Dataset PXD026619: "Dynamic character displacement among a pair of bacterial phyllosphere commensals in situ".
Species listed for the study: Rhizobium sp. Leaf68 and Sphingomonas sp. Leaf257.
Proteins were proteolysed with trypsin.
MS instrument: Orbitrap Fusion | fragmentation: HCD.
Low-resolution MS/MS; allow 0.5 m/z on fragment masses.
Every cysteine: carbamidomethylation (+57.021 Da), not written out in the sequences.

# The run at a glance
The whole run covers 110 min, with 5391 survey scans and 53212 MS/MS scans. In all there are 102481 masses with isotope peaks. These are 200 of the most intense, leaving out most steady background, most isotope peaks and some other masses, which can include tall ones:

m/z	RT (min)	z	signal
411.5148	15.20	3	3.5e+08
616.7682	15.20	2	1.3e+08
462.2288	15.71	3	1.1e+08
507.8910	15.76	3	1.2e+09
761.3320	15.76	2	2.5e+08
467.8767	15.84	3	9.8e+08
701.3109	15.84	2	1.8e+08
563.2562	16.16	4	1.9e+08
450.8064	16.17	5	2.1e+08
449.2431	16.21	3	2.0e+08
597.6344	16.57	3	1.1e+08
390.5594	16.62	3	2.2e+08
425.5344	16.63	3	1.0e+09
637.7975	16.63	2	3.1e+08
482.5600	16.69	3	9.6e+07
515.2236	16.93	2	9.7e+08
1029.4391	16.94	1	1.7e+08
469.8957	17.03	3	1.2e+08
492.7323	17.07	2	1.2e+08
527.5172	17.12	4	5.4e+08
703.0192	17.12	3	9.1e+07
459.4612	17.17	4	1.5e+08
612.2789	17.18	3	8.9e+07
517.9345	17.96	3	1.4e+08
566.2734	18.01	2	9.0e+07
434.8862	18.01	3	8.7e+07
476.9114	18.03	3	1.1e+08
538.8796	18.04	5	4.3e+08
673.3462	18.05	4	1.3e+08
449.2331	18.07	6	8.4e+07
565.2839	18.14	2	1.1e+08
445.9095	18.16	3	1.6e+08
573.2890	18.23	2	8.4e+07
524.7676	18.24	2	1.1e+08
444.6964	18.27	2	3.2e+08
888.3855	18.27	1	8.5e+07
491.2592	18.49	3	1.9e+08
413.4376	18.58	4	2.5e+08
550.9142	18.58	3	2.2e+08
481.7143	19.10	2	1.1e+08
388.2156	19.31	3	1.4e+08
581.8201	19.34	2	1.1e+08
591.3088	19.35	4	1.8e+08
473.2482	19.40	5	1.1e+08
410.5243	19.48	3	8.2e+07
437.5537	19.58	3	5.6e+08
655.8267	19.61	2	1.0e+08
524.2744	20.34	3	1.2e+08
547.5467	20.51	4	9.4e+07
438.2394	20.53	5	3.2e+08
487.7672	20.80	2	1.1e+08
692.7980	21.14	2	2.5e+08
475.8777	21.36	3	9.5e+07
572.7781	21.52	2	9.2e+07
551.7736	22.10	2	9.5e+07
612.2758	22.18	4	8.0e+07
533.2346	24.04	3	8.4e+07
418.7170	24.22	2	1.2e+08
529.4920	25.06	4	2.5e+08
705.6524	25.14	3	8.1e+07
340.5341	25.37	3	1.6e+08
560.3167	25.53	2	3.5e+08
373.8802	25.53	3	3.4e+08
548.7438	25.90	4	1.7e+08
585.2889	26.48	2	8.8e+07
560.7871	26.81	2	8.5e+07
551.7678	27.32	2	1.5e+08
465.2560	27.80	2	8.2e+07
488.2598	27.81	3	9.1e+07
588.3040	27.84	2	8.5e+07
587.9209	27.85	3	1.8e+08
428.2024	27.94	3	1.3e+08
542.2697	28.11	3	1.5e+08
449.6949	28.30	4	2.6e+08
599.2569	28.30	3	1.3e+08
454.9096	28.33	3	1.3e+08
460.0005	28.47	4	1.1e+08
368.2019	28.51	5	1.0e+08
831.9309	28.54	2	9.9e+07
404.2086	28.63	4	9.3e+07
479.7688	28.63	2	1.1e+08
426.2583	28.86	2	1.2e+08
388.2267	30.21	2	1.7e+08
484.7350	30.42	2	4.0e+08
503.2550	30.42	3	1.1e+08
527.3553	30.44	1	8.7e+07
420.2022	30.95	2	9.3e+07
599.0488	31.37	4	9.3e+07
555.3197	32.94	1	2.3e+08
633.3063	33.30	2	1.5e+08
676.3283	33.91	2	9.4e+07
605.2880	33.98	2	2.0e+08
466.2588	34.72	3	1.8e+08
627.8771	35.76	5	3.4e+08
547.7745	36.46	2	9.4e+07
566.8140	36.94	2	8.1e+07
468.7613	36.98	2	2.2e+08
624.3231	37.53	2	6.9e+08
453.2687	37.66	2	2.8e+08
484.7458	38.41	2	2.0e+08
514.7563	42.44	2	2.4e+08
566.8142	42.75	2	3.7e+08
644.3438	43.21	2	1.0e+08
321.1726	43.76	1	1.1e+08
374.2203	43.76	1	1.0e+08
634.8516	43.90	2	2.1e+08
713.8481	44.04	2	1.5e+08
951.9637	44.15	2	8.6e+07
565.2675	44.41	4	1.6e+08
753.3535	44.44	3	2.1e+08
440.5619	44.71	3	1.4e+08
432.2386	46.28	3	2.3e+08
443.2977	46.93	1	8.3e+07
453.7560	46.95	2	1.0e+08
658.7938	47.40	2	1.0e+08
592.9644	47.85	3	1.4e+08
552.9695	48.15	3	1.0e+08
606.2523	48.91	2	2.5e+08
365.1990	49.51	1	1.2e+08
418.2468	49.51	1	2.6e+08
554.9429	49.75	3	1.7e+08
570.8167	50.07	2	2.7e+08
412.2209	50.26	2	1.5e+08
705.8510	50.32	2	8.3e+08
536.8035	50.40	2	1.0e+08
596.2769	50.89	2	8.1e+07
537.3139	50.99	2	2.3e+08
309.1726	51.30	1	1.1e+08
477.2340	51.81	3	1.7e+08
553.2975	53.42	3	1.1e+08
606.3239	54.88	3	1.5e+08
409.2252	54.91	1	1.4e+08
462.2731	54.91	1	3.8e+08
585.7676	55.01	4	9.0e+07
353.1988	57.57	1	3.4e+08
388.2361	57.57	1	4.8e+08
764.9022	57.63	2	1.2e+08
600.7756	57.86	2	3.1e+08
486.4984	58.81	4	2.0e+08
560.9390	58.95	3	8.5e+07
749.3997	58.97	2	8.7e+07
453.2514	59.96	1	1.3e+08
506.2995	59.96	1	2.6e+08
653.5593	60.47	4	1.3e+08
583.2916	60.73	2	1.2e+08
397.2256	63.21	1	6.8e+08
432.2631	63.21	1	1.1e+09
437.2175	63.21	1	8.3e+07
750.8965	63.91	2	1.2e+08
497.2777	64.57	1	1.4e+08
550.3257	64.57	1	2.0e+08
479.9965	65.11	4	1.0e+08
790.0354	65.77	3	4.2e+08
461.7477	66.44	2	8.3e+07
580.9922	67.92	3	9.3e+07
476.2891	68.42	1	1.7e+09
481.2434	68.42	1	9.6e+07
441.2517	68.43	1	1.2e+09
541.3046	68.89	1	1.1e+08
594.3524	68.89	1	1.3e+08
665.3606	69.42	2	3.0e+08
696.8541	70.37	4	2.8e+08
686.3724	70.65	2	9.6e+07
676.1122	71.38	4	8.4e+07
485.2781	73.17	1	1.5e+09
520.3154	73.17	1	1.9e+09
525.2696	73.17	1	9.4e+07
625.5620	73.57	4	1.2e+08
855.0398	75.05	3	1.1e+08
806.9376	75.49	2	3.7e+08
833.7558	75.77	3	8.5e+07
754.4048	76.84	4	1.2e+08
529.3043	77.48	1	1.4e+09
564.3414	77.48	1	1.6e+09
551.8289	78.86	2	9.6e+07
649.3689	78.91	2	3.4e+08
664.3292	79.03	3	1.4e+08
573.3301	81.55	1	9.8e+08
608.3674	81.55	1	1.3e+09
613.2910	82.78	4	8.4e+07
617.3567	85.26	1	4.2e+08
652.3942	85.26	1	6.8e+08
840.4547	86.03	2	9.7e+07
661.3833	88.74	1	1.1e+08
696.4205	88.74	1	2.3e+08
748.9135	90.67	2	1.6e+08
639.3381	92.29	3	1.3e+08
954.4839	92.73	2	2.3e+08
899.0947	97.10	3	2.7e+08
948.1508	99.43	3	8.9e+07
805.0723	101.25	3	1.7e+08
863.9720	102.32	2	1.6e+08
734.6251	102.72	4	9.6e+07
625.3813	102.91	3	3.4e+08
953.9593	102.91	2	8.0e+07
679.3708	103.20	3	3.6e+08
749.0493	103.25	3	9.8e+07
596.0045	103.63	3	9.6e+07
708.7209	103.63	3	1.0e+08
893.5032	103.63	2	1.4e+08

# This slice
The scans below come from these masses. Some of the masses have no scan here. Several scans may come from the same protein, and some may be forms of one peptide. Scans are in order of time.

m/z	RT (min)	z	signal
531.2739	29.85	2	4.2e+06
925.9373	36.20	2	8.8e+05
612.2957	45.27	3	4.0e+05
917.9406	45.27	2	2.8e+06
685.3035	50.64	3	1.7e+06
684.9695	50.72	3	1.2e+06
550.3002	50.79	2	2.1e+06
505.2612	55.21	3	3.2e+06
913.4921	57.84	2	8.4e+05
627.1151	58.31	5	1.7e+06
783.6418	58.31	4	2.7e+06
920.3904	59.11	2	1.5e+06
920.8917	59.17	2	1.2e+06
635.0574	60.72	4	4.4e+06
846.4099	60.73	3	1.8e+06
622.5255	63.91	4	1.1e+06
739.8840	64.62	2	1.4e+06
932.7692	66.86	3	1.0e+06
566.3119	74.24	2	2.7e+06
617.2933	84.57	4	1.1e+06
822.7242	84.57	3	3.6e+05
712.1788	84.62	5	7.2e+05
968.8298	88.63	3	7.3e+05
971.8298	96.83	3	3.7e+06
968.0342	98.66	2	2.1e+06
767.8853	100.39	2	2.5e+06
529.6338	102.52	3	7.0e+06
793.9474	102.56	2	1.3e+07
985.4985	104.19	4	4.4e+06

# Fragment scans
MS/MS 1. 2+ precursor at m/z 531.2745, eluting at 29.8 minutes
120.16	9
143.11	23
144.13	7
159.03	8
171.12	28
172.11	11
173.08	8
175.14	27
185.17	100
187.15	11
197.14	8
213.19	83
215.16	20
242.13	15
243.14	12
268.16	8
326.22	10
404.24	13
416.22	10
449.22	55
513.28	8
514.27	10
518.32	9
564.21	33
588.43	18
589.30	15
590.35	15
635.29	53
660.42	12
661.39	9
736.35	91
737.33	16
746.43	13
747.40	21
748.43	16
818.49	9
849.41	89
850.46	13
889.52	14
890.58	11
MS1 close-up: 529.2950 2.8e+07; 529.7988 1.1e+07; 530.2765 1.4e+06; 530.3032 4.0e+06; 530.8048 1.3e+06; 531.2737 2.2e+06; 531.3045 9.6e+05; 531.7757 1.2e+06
Annotation:
175.14: y1
185.17: a2
213.19: b2
326.22: b3
449.22: y4
564.21: y5
635.29: y6
736.35: y7
737.33: y7 isotope
849.41: y8
850.46: y8 isotope
Shortlist: {"IVITADGGCR": 0.99}
From: Acetyl-coenzyme A synthetase (acs, A0A7Y7QX36, Sphingomonas sanguinis)

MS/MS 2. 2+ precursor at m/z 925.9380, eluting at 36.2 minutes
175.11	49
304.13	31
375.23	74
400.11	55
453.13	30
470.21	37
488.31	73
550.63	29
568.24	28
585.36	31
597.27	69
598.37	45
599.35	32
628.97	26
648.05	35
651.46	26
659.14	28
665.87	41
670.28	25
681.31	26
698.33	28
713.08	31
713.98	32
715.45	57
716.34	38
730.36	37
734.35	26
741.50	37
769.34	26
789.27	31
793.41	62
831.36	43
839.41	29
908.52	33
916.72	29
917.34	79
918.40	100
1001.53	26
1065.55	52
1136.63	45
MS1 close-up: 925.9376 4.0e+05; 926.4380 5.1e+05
Annotation:
175.11: y1 or b2
304.13: y2
375.23: y3
400.11: b5-NH3
470.21: b6-H2O
488.31: y4 or b6
698.33: b8-NH3
715.45: b8
730.36: y6
769.34: b9-NH3
831.36: y7
917.34: prec-H2O++
918.40: y8
1065.55: y9
1136.63: y10
Shortlist: {"SSAGNANLAM(+15.99)STNQLAER": 0.99}
From: M14-type cytosolic carboxypeptidase (N4G62_14680, A0ABU5LU83, Sphingomonas sanguinis)

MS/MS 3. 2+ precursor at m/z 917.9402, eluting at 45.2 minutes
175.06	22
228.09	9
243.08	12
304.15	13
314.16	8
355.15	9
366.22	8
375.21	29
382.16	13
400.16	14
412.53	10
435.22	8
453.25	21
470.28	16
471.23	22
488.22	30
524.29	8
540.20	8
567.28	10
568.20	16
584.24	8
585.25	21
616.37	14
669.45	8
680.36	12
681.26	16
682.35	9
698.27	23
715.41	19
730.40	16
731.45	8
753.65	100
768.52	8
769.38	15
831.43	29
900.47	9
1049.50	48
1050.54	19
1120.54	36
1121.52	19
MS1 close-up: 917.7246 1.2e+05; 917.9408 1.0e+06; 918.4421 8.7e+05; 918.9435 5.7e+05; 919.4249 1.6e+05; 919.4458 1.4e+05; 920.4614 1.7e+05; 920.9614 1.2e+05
Relative to scan 2, this peptide measures about 16.00 Da lighter. Shared peaks include that scan's b8, y2, y3, y6 and y7. Moved by the same mass: that scan's y9 to 1049.50, y10 to 1120.54.
Annotation:
175.06: b2 or y1
228.09: b3-H2O
304.15: y2
375.21: y3
400.16: b5-NH3
470.28: y4-H2O or b6-H2O
471.23: b6-NH3 or y4-NH3
488.22: b6 or y4
584.24: b7-H2O
585.25: b7-NH3
616.37: y5
698.27: b8-NH3
715.41: b8
730.40: y6
731.45: y6 isotope
768.52: b9-H2O
769.38: b9-NH3
831.43: y7
900.47: y8-H2O or b10-NH3
1049.50: y9
1050.54: y9 isotope
1120.54: y10
1121.52: y10 isotope
Shortlist: {"SSAGNANLAMSTNQLAER": 0.99}
From: M14-type cytosolic carboxypeptidase (N4G62_14680, A0ABU5LU83, Sphingomonas sanguinis)

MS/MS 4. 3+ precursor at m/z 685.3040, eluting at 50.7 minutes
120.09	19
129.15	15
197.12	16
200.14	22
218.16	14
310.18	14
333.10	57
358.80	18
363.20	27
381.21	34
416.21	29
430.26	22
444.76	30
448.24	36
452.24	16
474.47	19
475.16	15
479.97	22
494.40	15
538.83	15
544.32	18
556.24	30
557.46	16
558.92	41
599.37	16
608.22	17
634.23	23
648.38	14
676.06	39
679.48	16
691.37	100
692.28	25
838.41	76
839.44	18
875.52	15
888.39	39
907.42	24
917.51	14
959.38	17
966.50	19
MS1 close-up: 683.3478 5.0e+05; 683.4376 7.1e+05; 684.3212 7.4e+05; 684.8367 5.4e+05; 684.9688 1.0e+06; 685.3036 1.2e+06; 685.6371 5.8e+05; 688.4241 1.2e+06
Annotation:
120.09: immonium F
197.12: b2-NH3
333.10: y3
358.80: b7++
430.26: y4-H2O
444.76: b9++
448.24: y4
538.83: y9-H2O++
544.32: b11++
556.24: b6
599.37: b12-H2O++
608.22: b12++
634.23: y5
691.37: y6
692.28: y6 isotope
838.41: y7
839.44: y7 isotope
888.39: b9
959.38: b10
966.50: y8
Shortlist: {"GRGLGDCGDAQQFGWDGTR via the M+1 peak": 0.99}
From: DUF1176 domain-containing protein (N4G62_10320, A0ABU5LR69, Sphingomonas sanguinis)

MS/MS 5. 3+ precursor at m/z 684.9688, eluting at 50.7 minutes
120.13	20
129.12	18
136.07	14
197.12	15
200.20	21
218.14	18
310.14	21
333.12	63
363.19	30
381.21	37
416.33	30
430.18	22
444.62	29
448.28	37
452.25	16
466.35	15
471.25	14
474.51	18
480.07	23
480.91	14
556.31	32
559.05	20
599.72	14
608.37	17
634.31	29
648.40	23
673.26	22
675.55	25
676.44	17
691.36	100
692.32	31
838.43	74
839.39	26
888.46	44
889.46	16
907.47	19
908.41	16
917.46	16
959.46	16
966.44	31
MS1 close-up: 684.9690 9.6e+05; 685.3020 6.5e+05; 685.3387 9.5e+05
Annotation:
120.13: immonium F
136.07: b3++
197.12: b2-NH3
333.12: y3
430.18: y4-H2O
444.62: b9++
448.28: y4
471.25: b10-H2O++
556.31: b6
608.37: b12++
634.31: y5
691.36: y6
692.32: y6 isotope
838.43: y7
839.39: y7 isotope
888.46: b9
959.46: b10
966.44: y8
Shortlist: {"GRGLGDCGDAQQFGWDGTR": 0.99}
From: DUF1176 domain-containing protein (N4G62_10320, A0ABU5LR69, Sphingomonas sanguinis)

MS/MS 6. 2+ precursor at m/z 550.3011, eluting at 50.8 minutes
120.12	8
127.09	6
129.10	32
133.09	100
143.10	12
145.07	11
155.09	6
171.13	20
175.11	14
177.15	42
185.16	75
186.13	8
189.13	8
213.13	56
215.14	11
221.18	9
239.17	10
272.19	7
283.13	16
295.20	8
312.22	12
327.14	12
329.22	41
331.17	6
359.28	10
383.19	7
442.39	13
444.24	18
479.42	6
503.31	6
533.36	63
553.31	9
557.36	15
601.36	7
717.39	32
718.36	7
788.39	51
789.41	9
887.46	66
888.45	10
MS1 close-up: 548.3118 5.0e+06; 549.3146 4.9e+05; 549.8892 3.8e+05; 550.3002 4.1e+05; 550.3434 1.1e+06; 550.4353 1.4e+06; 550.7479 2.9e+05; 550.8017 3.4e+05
Annotation:
175.11: y1
185.16: a2
213.13: b2
272.19: y2
295.20: b3-NH3
312.22: b3
329.22: y3
359.28: y6++
383.19: b4
444.24: y4
557.36: y5
717.39: y6
718.36: y6 isotope
788.39: y7
789.41: y7 isotope
887.46: y8
888.45: y8 isotope
Shortlist: {"LVVACLDGPR": 0.99}
From: Winged helix-turn-helix transcriptional regulator (HKX05_15860, A0A147HZK8, Sphingomonas sanguinis)

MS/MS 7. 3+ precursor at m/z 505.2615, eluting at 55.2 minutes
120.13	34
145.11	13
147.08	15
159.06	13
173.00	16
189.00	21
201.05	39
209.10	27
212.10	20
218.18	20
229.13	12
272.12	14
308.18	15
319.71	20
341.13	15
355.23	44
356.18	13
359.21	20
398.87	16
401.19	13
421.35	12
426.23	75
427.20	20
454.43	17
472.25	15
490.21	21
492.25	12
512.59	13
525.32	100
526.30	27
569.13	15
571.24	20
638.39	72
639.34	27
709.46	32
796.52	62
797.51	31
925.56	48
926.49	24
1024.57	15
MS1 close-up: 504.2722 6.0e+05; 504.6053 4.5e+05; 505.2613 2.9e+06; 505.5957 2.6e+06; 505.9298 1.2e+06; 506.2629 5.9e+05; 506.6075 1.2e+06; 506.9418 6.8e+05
Annotation:
147.08: y1
189.00: b2
218.18: y2
272.12: b3-H2O
319.71: y6++
355.23: y3
356.18: y3 isotope
398.87: y8++
426.23: y4
427.20: y4 isotope
454.43: y9-H2O++
472.25: b5-H2O
490.21: b5
525.32: y5
526.30: y5 isotope
571.24: b6-H2O
638.39: y6
639.34: y6 isotope
709.46: y7
796.52: y8
797.51: y8 isotope
925.56: y9
926.49: y9 isotope
1024.57: y10
Shortlist: {"MGTAEVESALVAHAK": 0.99}
From: Acetyl-coenzyme A synthetase (acs, A0A7Y7QX36, Sphingomonas sanguinis)

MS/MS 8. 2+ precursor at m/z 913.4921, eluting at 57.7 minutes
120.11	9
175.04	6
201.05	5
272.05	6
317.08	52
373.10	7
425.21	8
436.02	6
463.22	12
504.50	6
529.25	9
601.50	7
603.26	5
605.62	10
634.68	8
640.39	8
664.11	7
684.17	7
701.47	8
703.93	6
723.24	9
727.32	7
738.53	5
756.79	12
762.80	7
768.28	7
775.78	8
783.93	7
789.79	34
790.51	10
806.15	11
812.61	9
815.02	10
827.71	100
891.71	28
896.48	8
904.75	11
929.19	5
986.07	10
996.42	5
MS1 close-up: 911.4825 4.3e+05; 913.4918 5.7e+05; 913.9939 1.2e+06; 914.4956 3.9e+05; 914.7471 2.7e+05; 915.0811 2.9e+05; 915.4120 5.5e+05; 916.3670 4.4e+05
Annotation: nothing assigned
Shortlist: unassigned

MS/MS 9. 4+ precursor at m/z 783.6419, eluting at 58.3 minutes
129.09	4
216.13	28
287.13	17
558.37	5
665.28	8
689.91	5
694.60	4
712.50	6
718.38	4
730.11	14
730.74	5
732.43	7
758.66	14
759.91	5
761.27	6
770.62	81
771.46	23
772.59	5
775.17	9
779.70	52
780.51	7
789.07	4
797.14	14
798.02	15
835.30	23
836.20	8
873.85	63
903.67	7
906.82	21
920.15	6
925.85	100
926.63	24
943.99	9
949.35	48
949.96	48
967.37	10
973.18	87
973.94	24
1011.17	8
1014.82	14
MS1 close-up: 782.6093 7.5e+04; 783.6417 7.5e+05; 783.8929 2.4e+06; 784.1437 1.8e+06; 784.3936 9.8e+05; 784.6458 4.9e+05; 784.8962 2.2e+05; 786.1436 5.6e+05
Annotation:
216.13: b2
287.13: b3
732.43: b13++
761.27: y13-H2O++
770.62: y13++
775.17: y6
797.14: b14++
798.02: y19+++
835.30: y14++ or y20+++
873.85: y21+++
903.67: y15++
925.85: y23+++
949.35: y24+++
973.18: y25+++
1011.17: y26+++ or b10
Shortlist: {"TNAAGVNLNREWHEPTPERSPEVLCVR": 0.99}
From: M14-type cytosolic carboxypeptidase (N4G62_14680, A0ABU5LU83, Sphingomonas sanguinis)

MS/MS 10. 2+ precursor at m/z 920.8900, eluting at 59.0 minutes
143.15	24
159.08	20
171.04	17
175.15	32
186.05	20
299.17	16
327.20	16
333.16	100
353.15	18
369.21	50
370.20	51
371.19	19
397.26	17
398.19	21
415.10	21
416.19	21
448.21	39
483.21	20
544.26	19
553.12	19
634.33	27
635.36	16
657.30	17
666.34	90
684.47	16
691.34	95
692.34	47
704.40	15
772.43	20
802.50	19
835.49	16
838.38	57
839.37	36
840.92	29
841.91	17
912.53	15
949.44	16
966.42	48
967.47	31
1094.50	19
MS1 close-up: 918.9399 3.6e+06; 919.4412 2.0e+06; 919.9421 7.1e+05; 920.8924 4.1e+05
Annotation:
143.15: a2
159.08: immonium W
171.04: b2
175.15: y1
333.16: y3
448.21: y4
634.33: y5
657.30: b7-H2O
691.34: y6
692.34: y6 isotope
835.49: y15++
838.38: y7
839.37: y7 isotope
949.44: y8-NH3
966.42: y8
967.47: y8 isotope
1094.50: y9
Shortlist: {"GLGDCGDAQQFGWDGTR via the M+1 peak": 0.99}
From: DUF1176 domain-containing protein (N4G62_10320, A0ABU5LR69, Sphingomonas sanguinis)

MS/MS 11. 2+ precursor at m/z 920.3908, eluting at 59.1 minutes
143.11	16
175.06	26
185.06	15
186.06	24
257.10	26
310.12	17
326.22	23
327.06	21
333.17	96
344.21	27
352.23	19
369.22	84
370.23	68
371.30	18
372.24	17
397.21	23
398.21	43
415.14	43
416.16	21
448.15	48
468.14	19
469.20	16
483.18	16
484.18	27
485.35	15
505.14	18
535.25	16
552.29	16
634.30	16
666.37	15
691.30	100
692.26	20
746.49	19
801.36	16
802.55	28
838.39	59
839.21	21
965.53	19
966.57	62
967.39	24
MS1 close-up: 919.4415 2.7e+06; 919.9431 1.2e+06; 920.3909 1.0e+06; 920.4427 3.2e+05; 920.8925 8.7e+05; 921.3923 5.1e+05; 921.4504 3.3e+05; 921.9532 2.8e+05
Compared with scan 5, this peptide measures about 213.12 Da lighter. The peaks in common include that scan's y3, y4, y5, y6, y7 and y8.
Annotation:
143.11: a2
175.06: y1
333.17: y3
448.15: y4
634.30: y5
691.30: y6
692.26: y6 isotope
838.39: y7
839.21: y7 isotope
966.57: y8
967.39: y8 isotope
Shortlist: {"GLGDCGDAQQFGWDGTR": 0.99}
From: DUF1176 domain-containing protein (N4G62_10320, A0ABU5LR69, Sphingomonas sanguinis)

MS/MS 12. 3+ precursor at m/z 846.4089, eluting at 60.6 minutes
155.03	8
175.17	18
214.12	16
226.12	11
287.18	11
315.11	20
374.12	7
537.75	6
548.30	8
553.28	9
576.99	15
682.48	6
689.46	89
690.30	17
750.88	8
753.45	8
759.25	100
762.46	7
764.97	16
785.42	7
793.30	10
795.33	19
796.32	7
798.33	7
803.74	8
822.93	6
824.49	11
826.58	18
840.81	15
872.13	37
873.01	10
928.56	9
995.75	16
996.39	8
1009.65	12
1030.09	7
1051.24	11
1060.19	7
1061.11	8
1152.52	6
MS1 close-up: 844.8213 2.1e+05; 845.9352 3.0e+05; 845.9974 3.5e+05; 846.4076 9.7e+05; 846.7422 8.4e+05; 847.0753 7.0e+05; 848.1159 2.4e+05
Annotation:
175.17: y1
287.18: y2-NH3
374.12: y3-NH3
548.30: b4
682.48: y5
759.25: y17+++
764.97: b11++
793.30: y12++
795.33: y6
796.32: y6 isotope
872.13: b13++
928.56: b14++
995.75: y15++
1009.65: y8
1051.24: y16-H2O++
1060.19: y16++
Shortlist: {"FDREYQIYRQEVDLYQSER": 0.90}
From: 17 kDa surface antigen (N4G62_00855, A0ABU5LKW5, Sphingomonas sanguinis)

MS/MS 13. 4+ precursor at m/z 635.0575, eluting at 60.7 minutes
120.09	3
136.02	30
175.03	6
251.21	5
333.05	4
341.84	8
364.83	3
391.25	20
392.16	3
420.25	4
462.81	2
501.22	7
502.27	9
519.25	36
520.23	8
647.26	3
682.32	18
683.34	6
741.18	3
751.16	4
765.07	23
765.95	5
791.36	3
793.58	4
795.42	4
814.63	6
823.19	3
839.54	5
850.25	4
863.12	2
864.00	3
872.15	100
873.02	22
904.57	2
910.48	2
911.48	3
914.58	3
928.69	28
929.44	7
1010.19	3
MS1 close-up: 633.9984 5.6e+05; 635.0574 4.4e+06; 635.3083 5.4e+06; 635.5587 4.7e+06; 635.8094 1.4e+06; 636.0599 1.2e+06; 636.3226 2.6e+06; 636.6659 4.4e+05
The same neutral mass as scan 12, in a different charge state and at about the same time. Shared peaks include that scan's b11++, b13++, b14++, y1, y5, y6 and y12++.
Annotation:
136.02: immonium Y
175.03: y1
341.84: y5++
391.25: y3
392.16: y3 isotope
420.25: b6++
501.22: y4-H2O
502.27: y4-NH3
519.25: y4
520.23: y4 isotope
682.32: y5
765.07: b11++
793.58: y12++
795.42: y6
814.63: b12++
872.15: b13++
910.48: y7
928.69: b14++
1010.19: b15++
Shortlist: {"FDREYQIYRQEVDLYQSER": 0.99}
From: 17 kDa surface antigen (N4G62_00855, A0ABU5LKW5, Sphingomonas sanguinis)

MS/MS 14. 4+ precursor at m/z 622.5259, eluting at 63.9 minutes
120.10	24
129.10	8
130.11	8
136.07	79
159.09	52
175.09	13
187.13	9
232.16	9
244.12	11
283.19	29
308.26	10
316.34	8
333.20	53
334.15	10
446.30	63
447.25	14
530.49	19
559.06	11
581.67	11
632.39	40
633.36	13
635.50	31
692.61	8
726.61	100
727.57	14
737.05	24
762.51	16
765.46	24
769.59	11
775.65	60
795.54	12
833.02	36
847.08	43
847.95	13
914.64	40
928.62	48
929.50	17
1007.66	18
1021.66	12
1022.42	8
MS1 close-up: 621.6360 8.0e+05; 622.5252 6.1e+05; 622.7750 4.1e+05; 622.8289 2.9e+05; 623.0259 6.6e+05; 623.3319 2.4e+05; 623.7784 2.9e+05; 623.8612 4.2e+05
Annotation:
120.10: immonium F
136.07: immonium Y
159.09: immonium W
175.09: y1
232.16: y2
283.19: a2
333.20: y3
446.30: y4
447.25: y4 isotope
632.39: y5
633.36: y5 isotope
635.50: y15+++
726.61: y18+++
737.05: b12++
765.46: b13++
775.65: y19+++
795.54: y6
847.08: b14++
928.62: b15++
1021.66: b16++
Shortlist: {"YFTGDGCRRDEDGYYWITGR": 0.98}
From: Acetyl-coenzyme A synthetase (acs, A0A7Y7QX36, Sphingomonas sanguinis)

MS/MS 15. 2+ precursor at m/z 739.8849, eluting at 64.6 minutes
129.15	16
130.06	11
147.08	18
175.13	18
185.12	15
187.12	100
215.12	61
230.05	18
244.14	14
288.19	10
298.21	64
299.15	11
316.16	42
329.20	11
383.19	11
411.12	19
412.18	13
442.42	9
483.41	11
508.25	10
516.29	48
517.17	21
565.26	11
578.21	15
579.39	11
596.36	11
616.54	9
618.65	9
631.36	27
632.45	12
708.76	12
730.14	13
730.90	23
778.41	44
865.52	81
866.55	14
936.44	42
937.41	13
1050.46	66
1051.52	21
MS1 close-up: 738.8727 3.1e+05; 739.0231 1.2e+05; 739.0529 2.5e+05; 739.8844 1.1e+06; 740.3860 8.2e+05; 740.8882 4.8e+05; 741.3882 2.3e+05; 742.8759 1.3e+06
Annotation:
175.13: y1
187.12: a2
215.12: b2
288.19: y2 or a3
298.21: b3-H2O
316.16: b3
516.29: y5
517.17: y5 isotope
596.36: b6-H2O
631.36: y6
632.45: y6 isotope
730.90: prec-H2O++
778.41: y7
865.52: y8
866.55: y8 isotope
936.44: y9
937.41: y9 isotope
1050.46: y10
1051.52: y10 isotope
Shortlist: {"TLTINASFDGGNIR": 0.99}
From: M14-type cytosolic carboxypeptidase (N4G62_14680, A0ABU5LU83, Sphingomonas sanguinis)

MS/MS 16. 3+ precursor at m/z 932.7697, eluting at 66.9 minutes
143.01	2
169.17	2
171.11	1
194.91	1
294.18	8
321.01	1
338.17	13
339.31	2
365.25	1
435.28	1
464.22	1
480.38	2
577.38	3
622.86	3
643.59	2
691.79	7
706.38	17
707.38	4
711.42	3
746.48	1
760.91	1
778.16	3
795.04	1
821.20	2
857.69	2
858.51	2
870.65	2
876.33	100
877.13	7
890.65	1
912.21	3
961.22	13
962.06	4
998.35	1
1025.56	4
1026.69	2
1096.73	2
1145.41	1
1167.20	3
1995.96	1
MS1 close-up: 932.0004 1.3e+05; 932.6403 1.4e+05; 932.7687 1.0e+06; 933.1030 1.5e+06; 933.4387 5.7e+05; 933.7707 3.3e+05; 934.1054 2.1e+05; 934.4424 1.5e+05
Annotation:
143.01: a2
171.11: b2
338.17: y2
365.25: b4
622.86: y10++
706.38: y6
707.38: y6 isotope
876.33: y23+++
1025.56: y17++
1167.20: y20++
Shortlist: {"VAPPVPADGYDRNAEPYYDPVGDYR": 0.90}
From: 17 kDa surface antigen (N4G62_00855, A0ABU5LKW5, Sphingomonas sanguinis) (or a close relative)

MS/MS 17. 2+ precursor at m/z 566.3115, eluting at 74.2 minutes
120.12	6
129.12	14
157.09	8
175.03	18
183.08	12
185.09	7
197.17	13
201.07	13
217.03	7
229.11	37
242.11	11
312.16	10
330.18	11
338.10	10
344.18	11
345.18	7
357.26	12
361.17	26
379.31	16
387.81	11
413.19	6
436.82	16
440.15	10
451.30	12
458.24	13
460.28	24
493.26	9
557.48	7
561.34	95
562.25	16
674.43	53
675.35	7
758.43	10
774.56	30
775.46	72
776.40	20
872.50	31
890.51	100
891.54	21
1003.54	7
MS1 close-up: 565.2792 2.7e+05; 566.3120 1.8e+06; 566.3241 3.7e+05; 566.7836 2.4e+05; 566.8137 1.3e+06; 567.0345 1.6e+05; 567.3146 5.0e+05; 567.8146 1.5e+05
Annotation:
129.12: b2
157.09: y1-H2O
175.03: y1
242.11: b3
344.18: y2-NH3
357.26: b4
361.17: y2
379.31: y6-H2O++
436.82: y7-H2O++
440.15: b5-H2O
458.24: b5
460.28: y3
493.26: y8-H2O++
557.48: prec-H2O++
561.34: y4
562.25: y4 isotope
674.43: y5
675.35: y5 isotope
758.43: y6-NH3
775.46: y6
776.40: y6 isotope
890.51: y7
891.54: y7 isotope
1003.54: y8
Shortlist: {"GAIDTLTVWR": 0.99}
From: DUF1176 domain-containing protein (N4G62_10320, A0ABU5LR69, Sphingomonas sanguinis)

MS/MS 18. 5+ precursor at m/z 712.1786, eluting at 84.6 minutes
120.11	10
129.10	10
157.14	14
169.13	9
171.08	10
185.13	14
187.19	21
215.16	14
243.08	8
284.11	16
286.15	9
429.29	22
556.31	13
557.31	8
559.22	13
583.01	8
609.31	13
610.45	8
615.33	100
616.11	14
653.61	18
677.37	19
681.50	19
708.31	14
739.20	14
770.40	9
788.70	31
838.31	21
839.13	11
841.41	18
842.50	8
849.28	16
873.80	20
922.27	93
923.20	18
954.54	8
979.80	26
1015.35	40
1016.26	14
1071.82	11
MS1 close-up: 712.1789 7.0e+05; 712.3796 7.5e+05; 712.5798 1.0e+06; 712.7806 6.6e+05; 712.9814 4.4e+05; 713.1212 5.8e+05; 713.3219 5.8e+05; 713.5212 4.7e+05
Annotation:
129.10: y1-H2O
157.14: a2
185.13: b2
286.15: a3
429.29: y4
556.31: b5
615.33: y17+++
653.61: y18+++
677.37: y19+++
681.50: y12++
739.20: y13++
770.40: b7
788.70: y14++
838.31: y15++
841.41: b8
842.50: b8 isotope
873.80: y16++
922.27: y17++
954.54: b9
979.80: y18++
1015.35: y19++
1071.82: y20++
Shortlist: {"IAENQVDALGDTSTLADPAVVDHLVANRIEPGKK": 0.99}
From: Acetyl-coenzyme A synthetase (acs, A0A7Y7QX36, Sphingomonas sanguinis)

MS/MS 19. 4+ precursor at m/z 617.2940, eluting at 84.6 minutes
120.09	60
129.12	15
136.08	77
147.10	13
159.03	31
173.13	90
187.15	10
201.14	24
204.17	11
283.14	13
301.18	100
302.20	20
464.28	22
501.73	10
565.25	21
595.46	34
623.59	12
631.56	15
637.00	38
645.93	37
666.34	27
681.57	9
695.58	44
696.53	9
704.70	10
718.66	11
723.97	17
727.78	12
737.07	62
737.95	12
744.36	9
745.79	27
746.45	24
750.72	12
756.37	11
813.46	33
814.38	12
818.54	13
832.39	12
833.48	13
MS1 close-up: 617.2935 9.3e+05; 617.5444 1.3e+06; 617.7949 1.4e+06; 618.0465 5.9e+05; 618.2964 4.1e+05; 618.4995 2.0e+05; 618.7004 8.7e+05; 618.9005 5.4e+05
Annotation:
120.09: immonium F
129.12: y1-H2O
136.08: immonium Y
147.10: y1
159.03: immonium W
173.13: a2
187.15: y2-NH3
201.14: b2
204.17: y2
283.14: y3-H2O or y5++
301.18: y3
464.28: y4
565.25: y5
631.56: b10++
637.00: y15+++
666.34: y6
695.58: b11++
737.07: b12-H2O++
745.79: b12++
813.46: y7
814.38: y7 isotope
818.54: b13-H2O++
Shortlist: {"TVWGDHDRFFQTYFTTYPGK": 0.99}
From: a variant or close relative of Acetyl-coenzyme A synthetase (acs, A0A7Y7QX36, Sphingomonas sanguinis)

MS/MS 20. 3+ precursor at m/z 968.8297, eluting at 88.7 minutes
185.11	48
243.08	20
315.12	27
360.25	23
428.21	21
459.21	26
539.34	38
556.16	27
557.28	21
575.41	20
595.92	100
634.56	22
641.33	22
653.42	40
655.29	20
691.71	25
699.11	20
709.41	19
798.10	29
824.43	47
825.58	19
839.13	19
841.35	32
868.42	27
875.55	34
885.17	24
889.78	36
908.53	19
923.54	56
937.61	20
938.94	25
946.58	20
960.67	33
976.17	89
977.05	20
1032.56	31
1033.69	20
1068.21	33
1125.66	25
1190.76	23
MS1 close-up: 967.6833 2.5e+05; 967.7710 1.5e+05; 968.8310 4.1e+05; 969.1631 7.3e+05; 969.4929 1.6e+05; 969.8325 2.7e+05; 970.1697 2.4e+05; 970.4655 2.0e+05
Compared with scan 18, this peptide measures about 652.39 Da lighter. Recurring here: that scan's b2, b5 and b8. Shifted by that mass, divided by the ion's charge: scan 18's y17++ to 595.92 (y11++ here), y18++ to 653.42 (y12++ here).
Annotation:
185.11: b2
360.25: y3
428.21: b4
459.21: y4
556.16: b5
595.92: y11++
653.42: y12++
655.29: b6
709.41: y6
824.43: y7
825.58: y7 isotope
841.35: b8
889.78: y17++
923.54: y8
938.94: y18-NH3++ or y18-H2O++
976.17: y19++
1032.56: y20++
1068.21: y21++
1125.66: y22++
1190.76: y11
Shortlist: {"IAENQVDALGDTSTLADPAVVDHLVANR": 0.99}
From: Acetyl-coenzyme A synthetase (acs, A0A7Y7QX36, Sphingomonas sanguinis)

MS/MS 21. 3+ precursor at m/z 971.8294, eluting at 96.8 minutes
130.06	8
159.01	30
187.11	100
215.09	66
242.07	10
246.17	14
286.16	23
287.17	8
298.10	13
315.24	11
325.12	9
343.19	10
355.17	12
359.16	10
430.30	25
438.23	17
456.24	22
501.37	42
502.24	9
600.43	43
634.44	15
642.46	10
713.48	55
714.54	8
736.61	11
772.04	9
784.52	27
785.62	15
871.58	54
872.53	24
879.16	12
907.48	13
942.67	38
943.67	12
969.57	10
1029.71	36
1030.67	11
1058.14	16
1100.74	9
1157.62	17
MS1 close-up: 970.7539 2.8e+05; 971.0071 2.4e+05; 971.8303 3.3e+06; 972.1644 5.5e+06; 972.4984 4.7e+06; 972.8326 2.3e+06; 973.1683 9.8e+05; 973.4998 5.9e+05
Annotation: nothing assigned
Shortlist: none found

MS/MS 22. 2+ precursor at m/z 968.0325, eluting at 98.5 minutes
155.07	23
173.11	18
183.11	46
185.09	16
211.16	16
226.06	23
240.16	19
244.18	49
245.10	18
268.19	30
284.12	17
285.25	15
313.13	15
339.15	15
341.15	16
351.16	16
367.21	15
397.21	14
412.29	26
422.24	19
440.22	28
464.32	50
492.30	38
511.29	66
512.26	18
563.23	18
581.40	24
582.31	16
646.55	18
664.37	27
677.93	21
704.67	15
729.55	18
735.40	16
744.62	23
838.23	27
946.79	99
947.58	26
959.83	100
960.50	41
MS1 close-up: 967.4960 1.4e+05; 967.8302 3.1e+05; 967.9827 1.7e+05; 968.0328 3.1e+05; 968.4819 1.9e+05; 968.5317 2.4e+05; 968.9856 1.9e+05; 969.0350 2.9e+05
Annotation:
226.06: y2-H2O or b2-NH3
244.18: y2
339.15: y3-H2O
397.21: b4
492.30: b5-H2O
511.29: y5
512.26: y5 isotope
563.23: b6-H2O
581.40: b6
664.37: b7-H2O
677.93: y13++
729.55: y7
Shortlist: {"EIGPIATPDALQFAPGLPK": 0.90}
From: Acetyl-coenzyme A synthetase (acs, A0A7Y7QX36, Sphingomonas sanguinis)

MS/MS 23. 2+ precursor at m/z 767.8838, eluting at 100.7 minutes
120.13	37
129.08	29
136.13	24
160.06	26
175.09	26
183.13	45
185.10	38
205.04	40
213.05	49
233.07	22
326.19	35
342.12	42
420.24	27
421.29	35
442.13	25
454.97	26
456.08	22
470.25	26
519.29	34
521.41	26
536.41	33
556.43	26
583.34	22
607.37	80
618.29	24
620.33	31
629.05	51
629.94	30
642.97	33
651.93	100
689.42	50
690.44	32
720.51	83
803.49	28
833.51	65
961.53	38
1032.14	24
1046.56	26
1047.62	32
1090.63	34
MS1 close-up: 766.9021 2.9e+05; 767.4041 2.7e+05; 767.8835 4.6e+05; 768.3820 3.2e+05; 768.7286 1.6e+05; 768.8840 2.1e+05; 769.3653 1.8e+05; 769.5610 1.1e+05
Annotation:
120.13: immonium F
175.09: y1
205.04: a2
233.07: b2
421.29: y3
536.41: y4
607.37: y5
651.93: y12++
720.51: y6
833.51: y7
961.53: y9
1090.63: y10
Shortlist: {"MTPDEGALLADVFR": 0.99}
From: Winged helix-turn-helix transcriptional regulator (HKX05_15860, A0A147HZK8, Sphingomonas sanguinis)

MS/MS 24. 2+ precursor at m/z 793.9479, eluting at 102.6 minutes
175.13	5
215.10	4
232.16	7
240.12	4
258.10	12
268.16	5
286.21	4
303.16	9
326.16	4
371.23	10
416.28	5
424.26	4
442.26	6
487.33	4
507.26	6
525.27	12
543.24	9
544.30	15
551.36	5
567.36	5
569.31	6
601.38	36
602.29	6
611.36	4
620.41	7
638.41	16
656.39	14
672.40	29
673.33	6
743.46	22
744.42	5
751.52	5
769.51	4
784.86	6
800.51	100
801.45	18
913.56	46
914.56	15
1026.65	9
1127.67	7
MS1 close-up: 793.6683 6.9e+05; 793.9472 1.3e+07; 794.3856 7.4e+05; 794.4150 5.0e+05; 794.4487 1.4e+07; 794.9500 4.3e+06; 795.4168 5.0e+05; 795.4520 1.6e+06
Annotation:
215.10: y2-NH3
232.16: y2
258.10: b3-H2O
286.21: y3-NH3
303.16: y3
371.23: b4-H2O
416.28: y4
442.26: b5-H2O
487.33: y5
543.24: b6-H2O
544.30: y6
601.38: y7
602.29: y7 isotope
656.39: b7-H2O
672.40: y8
673.33: y8 isotope
743.46: y9
744.42: y9 isotope
769.51: b8-H2O
800.51: y10
801.45: y10 isotope
913.56: y11
914.56: y11 isotope
1026.65: y12
1127.67: y13
Shortlist: {"SSTIATLLGAAGGALAGR": 0.99}
From: 17 kDa surface antigen (N4G62_00855, A0ABU5LKW5, Sphingomonas sanguinis)

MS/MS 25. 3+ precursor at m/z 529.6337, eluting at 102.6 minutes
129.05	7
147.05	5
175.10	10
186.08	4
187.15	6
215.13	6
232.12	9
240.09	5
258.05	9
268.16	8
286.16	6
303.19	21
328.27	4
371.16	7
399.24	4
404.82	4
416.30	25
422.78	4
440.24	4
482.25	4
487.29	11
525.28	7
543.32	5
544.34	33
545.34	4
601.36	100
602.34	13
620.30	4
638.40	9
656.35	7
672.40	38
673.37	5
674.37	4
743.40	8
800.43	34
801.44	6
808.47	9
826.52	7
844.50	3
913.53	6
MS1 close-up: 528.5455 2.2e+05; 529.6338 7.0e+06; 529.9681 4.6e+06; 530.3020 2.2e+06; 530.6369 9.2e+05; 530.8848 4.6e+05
Same neutral mass as scan 24, at another charge and at about the same time. Shared peaks include that scan's y4, y5, y6, y7, y8, y9, y10 and y11.
Annotation:
147.05: a2
175.10: y1 or b2
215.13: y2-NH3
232.12: y2
258.05: b3-H2O
286.16: y3-NH3
303.19: y3
371.16: b4-H2O
399.24: y4-NH3
416.30: y4
422.78: b9++
487.29: y5
543.32: b6-H2O
544.34: y6
545.34: y6 isotope
601.36: y7
602.34: y7 isotope
672.40: y8
673.37: y8 isotope
743.40: y9
800.43: y10
801.44: y10 isotope
826.52: b9-H2O
844.50: b9
913.53: y11
Shortlist: {"SSTIATLLGAAGGALAGR": 0.99}
From: 17 kDa surface antigen (N4G62_00855, A0ABU5LKW5, Sphingomonas sanguinis)

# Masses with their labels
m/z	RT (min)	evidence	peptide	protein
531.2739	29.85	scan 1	IVITADGGCR	acs
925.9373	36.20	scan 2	SSAGNANLAM(+15.99)STNQLAER	M14-type cytosolic carboxypeptidase (A0ABU5LU83)
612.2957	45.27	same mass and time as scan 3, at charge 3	SSAGNANLAMSTNQLAER	M14-type cytosolic carboxypeptidase (A0ABU5LU83)
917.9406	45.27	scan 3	SSAGNANLAMSTNQLAER	M14-type cytosolic carboxypeptidase (A0ABU5LU83)
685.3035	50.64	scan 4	GRGLGDCGDAQQFGWDGTR via the M+1 peak	DUF1176 domain-containing protein (A0ABU5LR69)
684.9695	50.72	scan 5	GRGLGDCGDAQQFGWDGTR	DUF1176 domain-containing protein (A0ABU5LR69)
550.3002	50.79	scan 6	LVVACLDGPR	Winged helix-turn-helix transcriptional regulator (A0A147HZK8)
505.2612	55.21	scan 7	MGTAEVESALVAHAK	acs
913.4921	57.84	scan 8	unassigned	-
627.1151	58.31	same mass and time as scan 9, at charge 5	TNAAGVNLNREWHEPTPERSPEVLCVR	M14-type cytosolic carboxypeptidase (A0ABU5LU83)
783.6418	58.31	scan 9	TNAAGVNLNREWHEPTPERSPEVLCVR	M14-type cytosolic carboxypeptidase (A0ABU5LU83)
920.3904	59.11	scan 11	GLGDCGDAQQFGWDGTR	DUF1176 domain-containing protein (A0ABU5LR69)
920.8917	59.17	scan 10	GLGDCGDAQQFGWDGTR via the M+1 peak	DUF1176 domain-containing protein (A0ABU5LR69)
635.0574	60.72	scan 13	FDREYQIYRQEVDLYQSER	17 kDa surface antigen (A0ABU5LKW5)
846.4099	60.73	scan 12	FDREYQIYRQEVDLYQSER	17 kDa surface antigen (A0ABU5LKW5)
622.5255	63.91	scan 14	YFTGDGCRRDEDGYYWITGR	acs
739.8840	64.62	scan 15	TLTINASFDGGNIR	M14-type cytosolic carboxypeptidase (A0ABU5LU83)
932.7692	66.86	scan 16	VAPPVPADGYDRNAEPYYDPVGDYR	17 kDa surface antigen (A0ABU5LKW5) (or a close relative)
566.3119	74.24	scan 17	GAIDTLTVWR	DUF1176 domain-containing protein (A0ABU5LR69)
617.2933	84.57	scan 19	TVWGDHDRFFQTYFTTYPGK	a variant or close relative of acs
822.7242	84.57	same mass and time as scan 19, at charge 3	TVWGDHDRFFQTYFTTYPGK	a variant or close relative of acs
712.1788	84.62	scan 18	IAENQVDALGDTSTLADPAVVDHLVANRIEPGKK	acs
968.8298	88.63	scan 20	IAENQVDALGDTSTLADPAVVDHLVANR	acs
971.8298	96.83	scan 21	unassigned	-
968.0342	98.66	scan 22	EIGPIATPDALQFAPGLPK	acs
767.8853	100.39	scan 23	MTPDEGALLADVFR	Winged helix-turn-helix transcriptional regulator (A0A147HZK8)
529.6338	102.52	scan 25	SSTIATLLGAAGGALAGR	17 kDa surface antigen (A0ABU5LKW5)
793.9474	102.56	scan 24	SSTIATLLGAAGGALAGR	17 kDa surface antigen (A0ABU5LKW5)
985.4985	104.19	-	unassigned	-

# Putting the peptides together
- Scans 1, 7, 14, 18, 19, 20 and 22: 7 peptides of Acetyl-coenzyme A synthetase (acs, A0A7Y7QX36, Sphingomonas sanguinis) or of its close relatives.
- Scans 2, 3, 9 and 15: 3 peptides of M14-type cytosolic carboxypeptidase (N4G62_14680, A0ABU5LU83, Sphingomonas sanguinis). These scans cover residues 2-15, 212-238 and 303-320 of its 368 residues.
- Scans 4, 5, 10, 11 and 17: 3 peptides of DUF1176 domain-containing protein (N4G62_10320, A0ABU5LR69, Sphingomonas sanguinis). These scans cover residues 289-307 and 321-330 of its 339 residues.
- Scans 6 and 23: 2 peptides of Winged helix-turn-helix transcriptional regulator (HKX05_15860, A0A147HZK8, Sphingomonas sanguinis). These scans cover residues 1-14 and 24-33 of its 100 residues.
- Scans 12, 13, 16, 24 and 25: 3 peptides of 17 kDa surface antigen (N4G62_00855, A0ABU5LKW5, Sphingomonas sanguinis). These scans cover residues 40-58, 82-106 and 159-176 of its 188 residues. 1 of the peptides could also come from a close relative.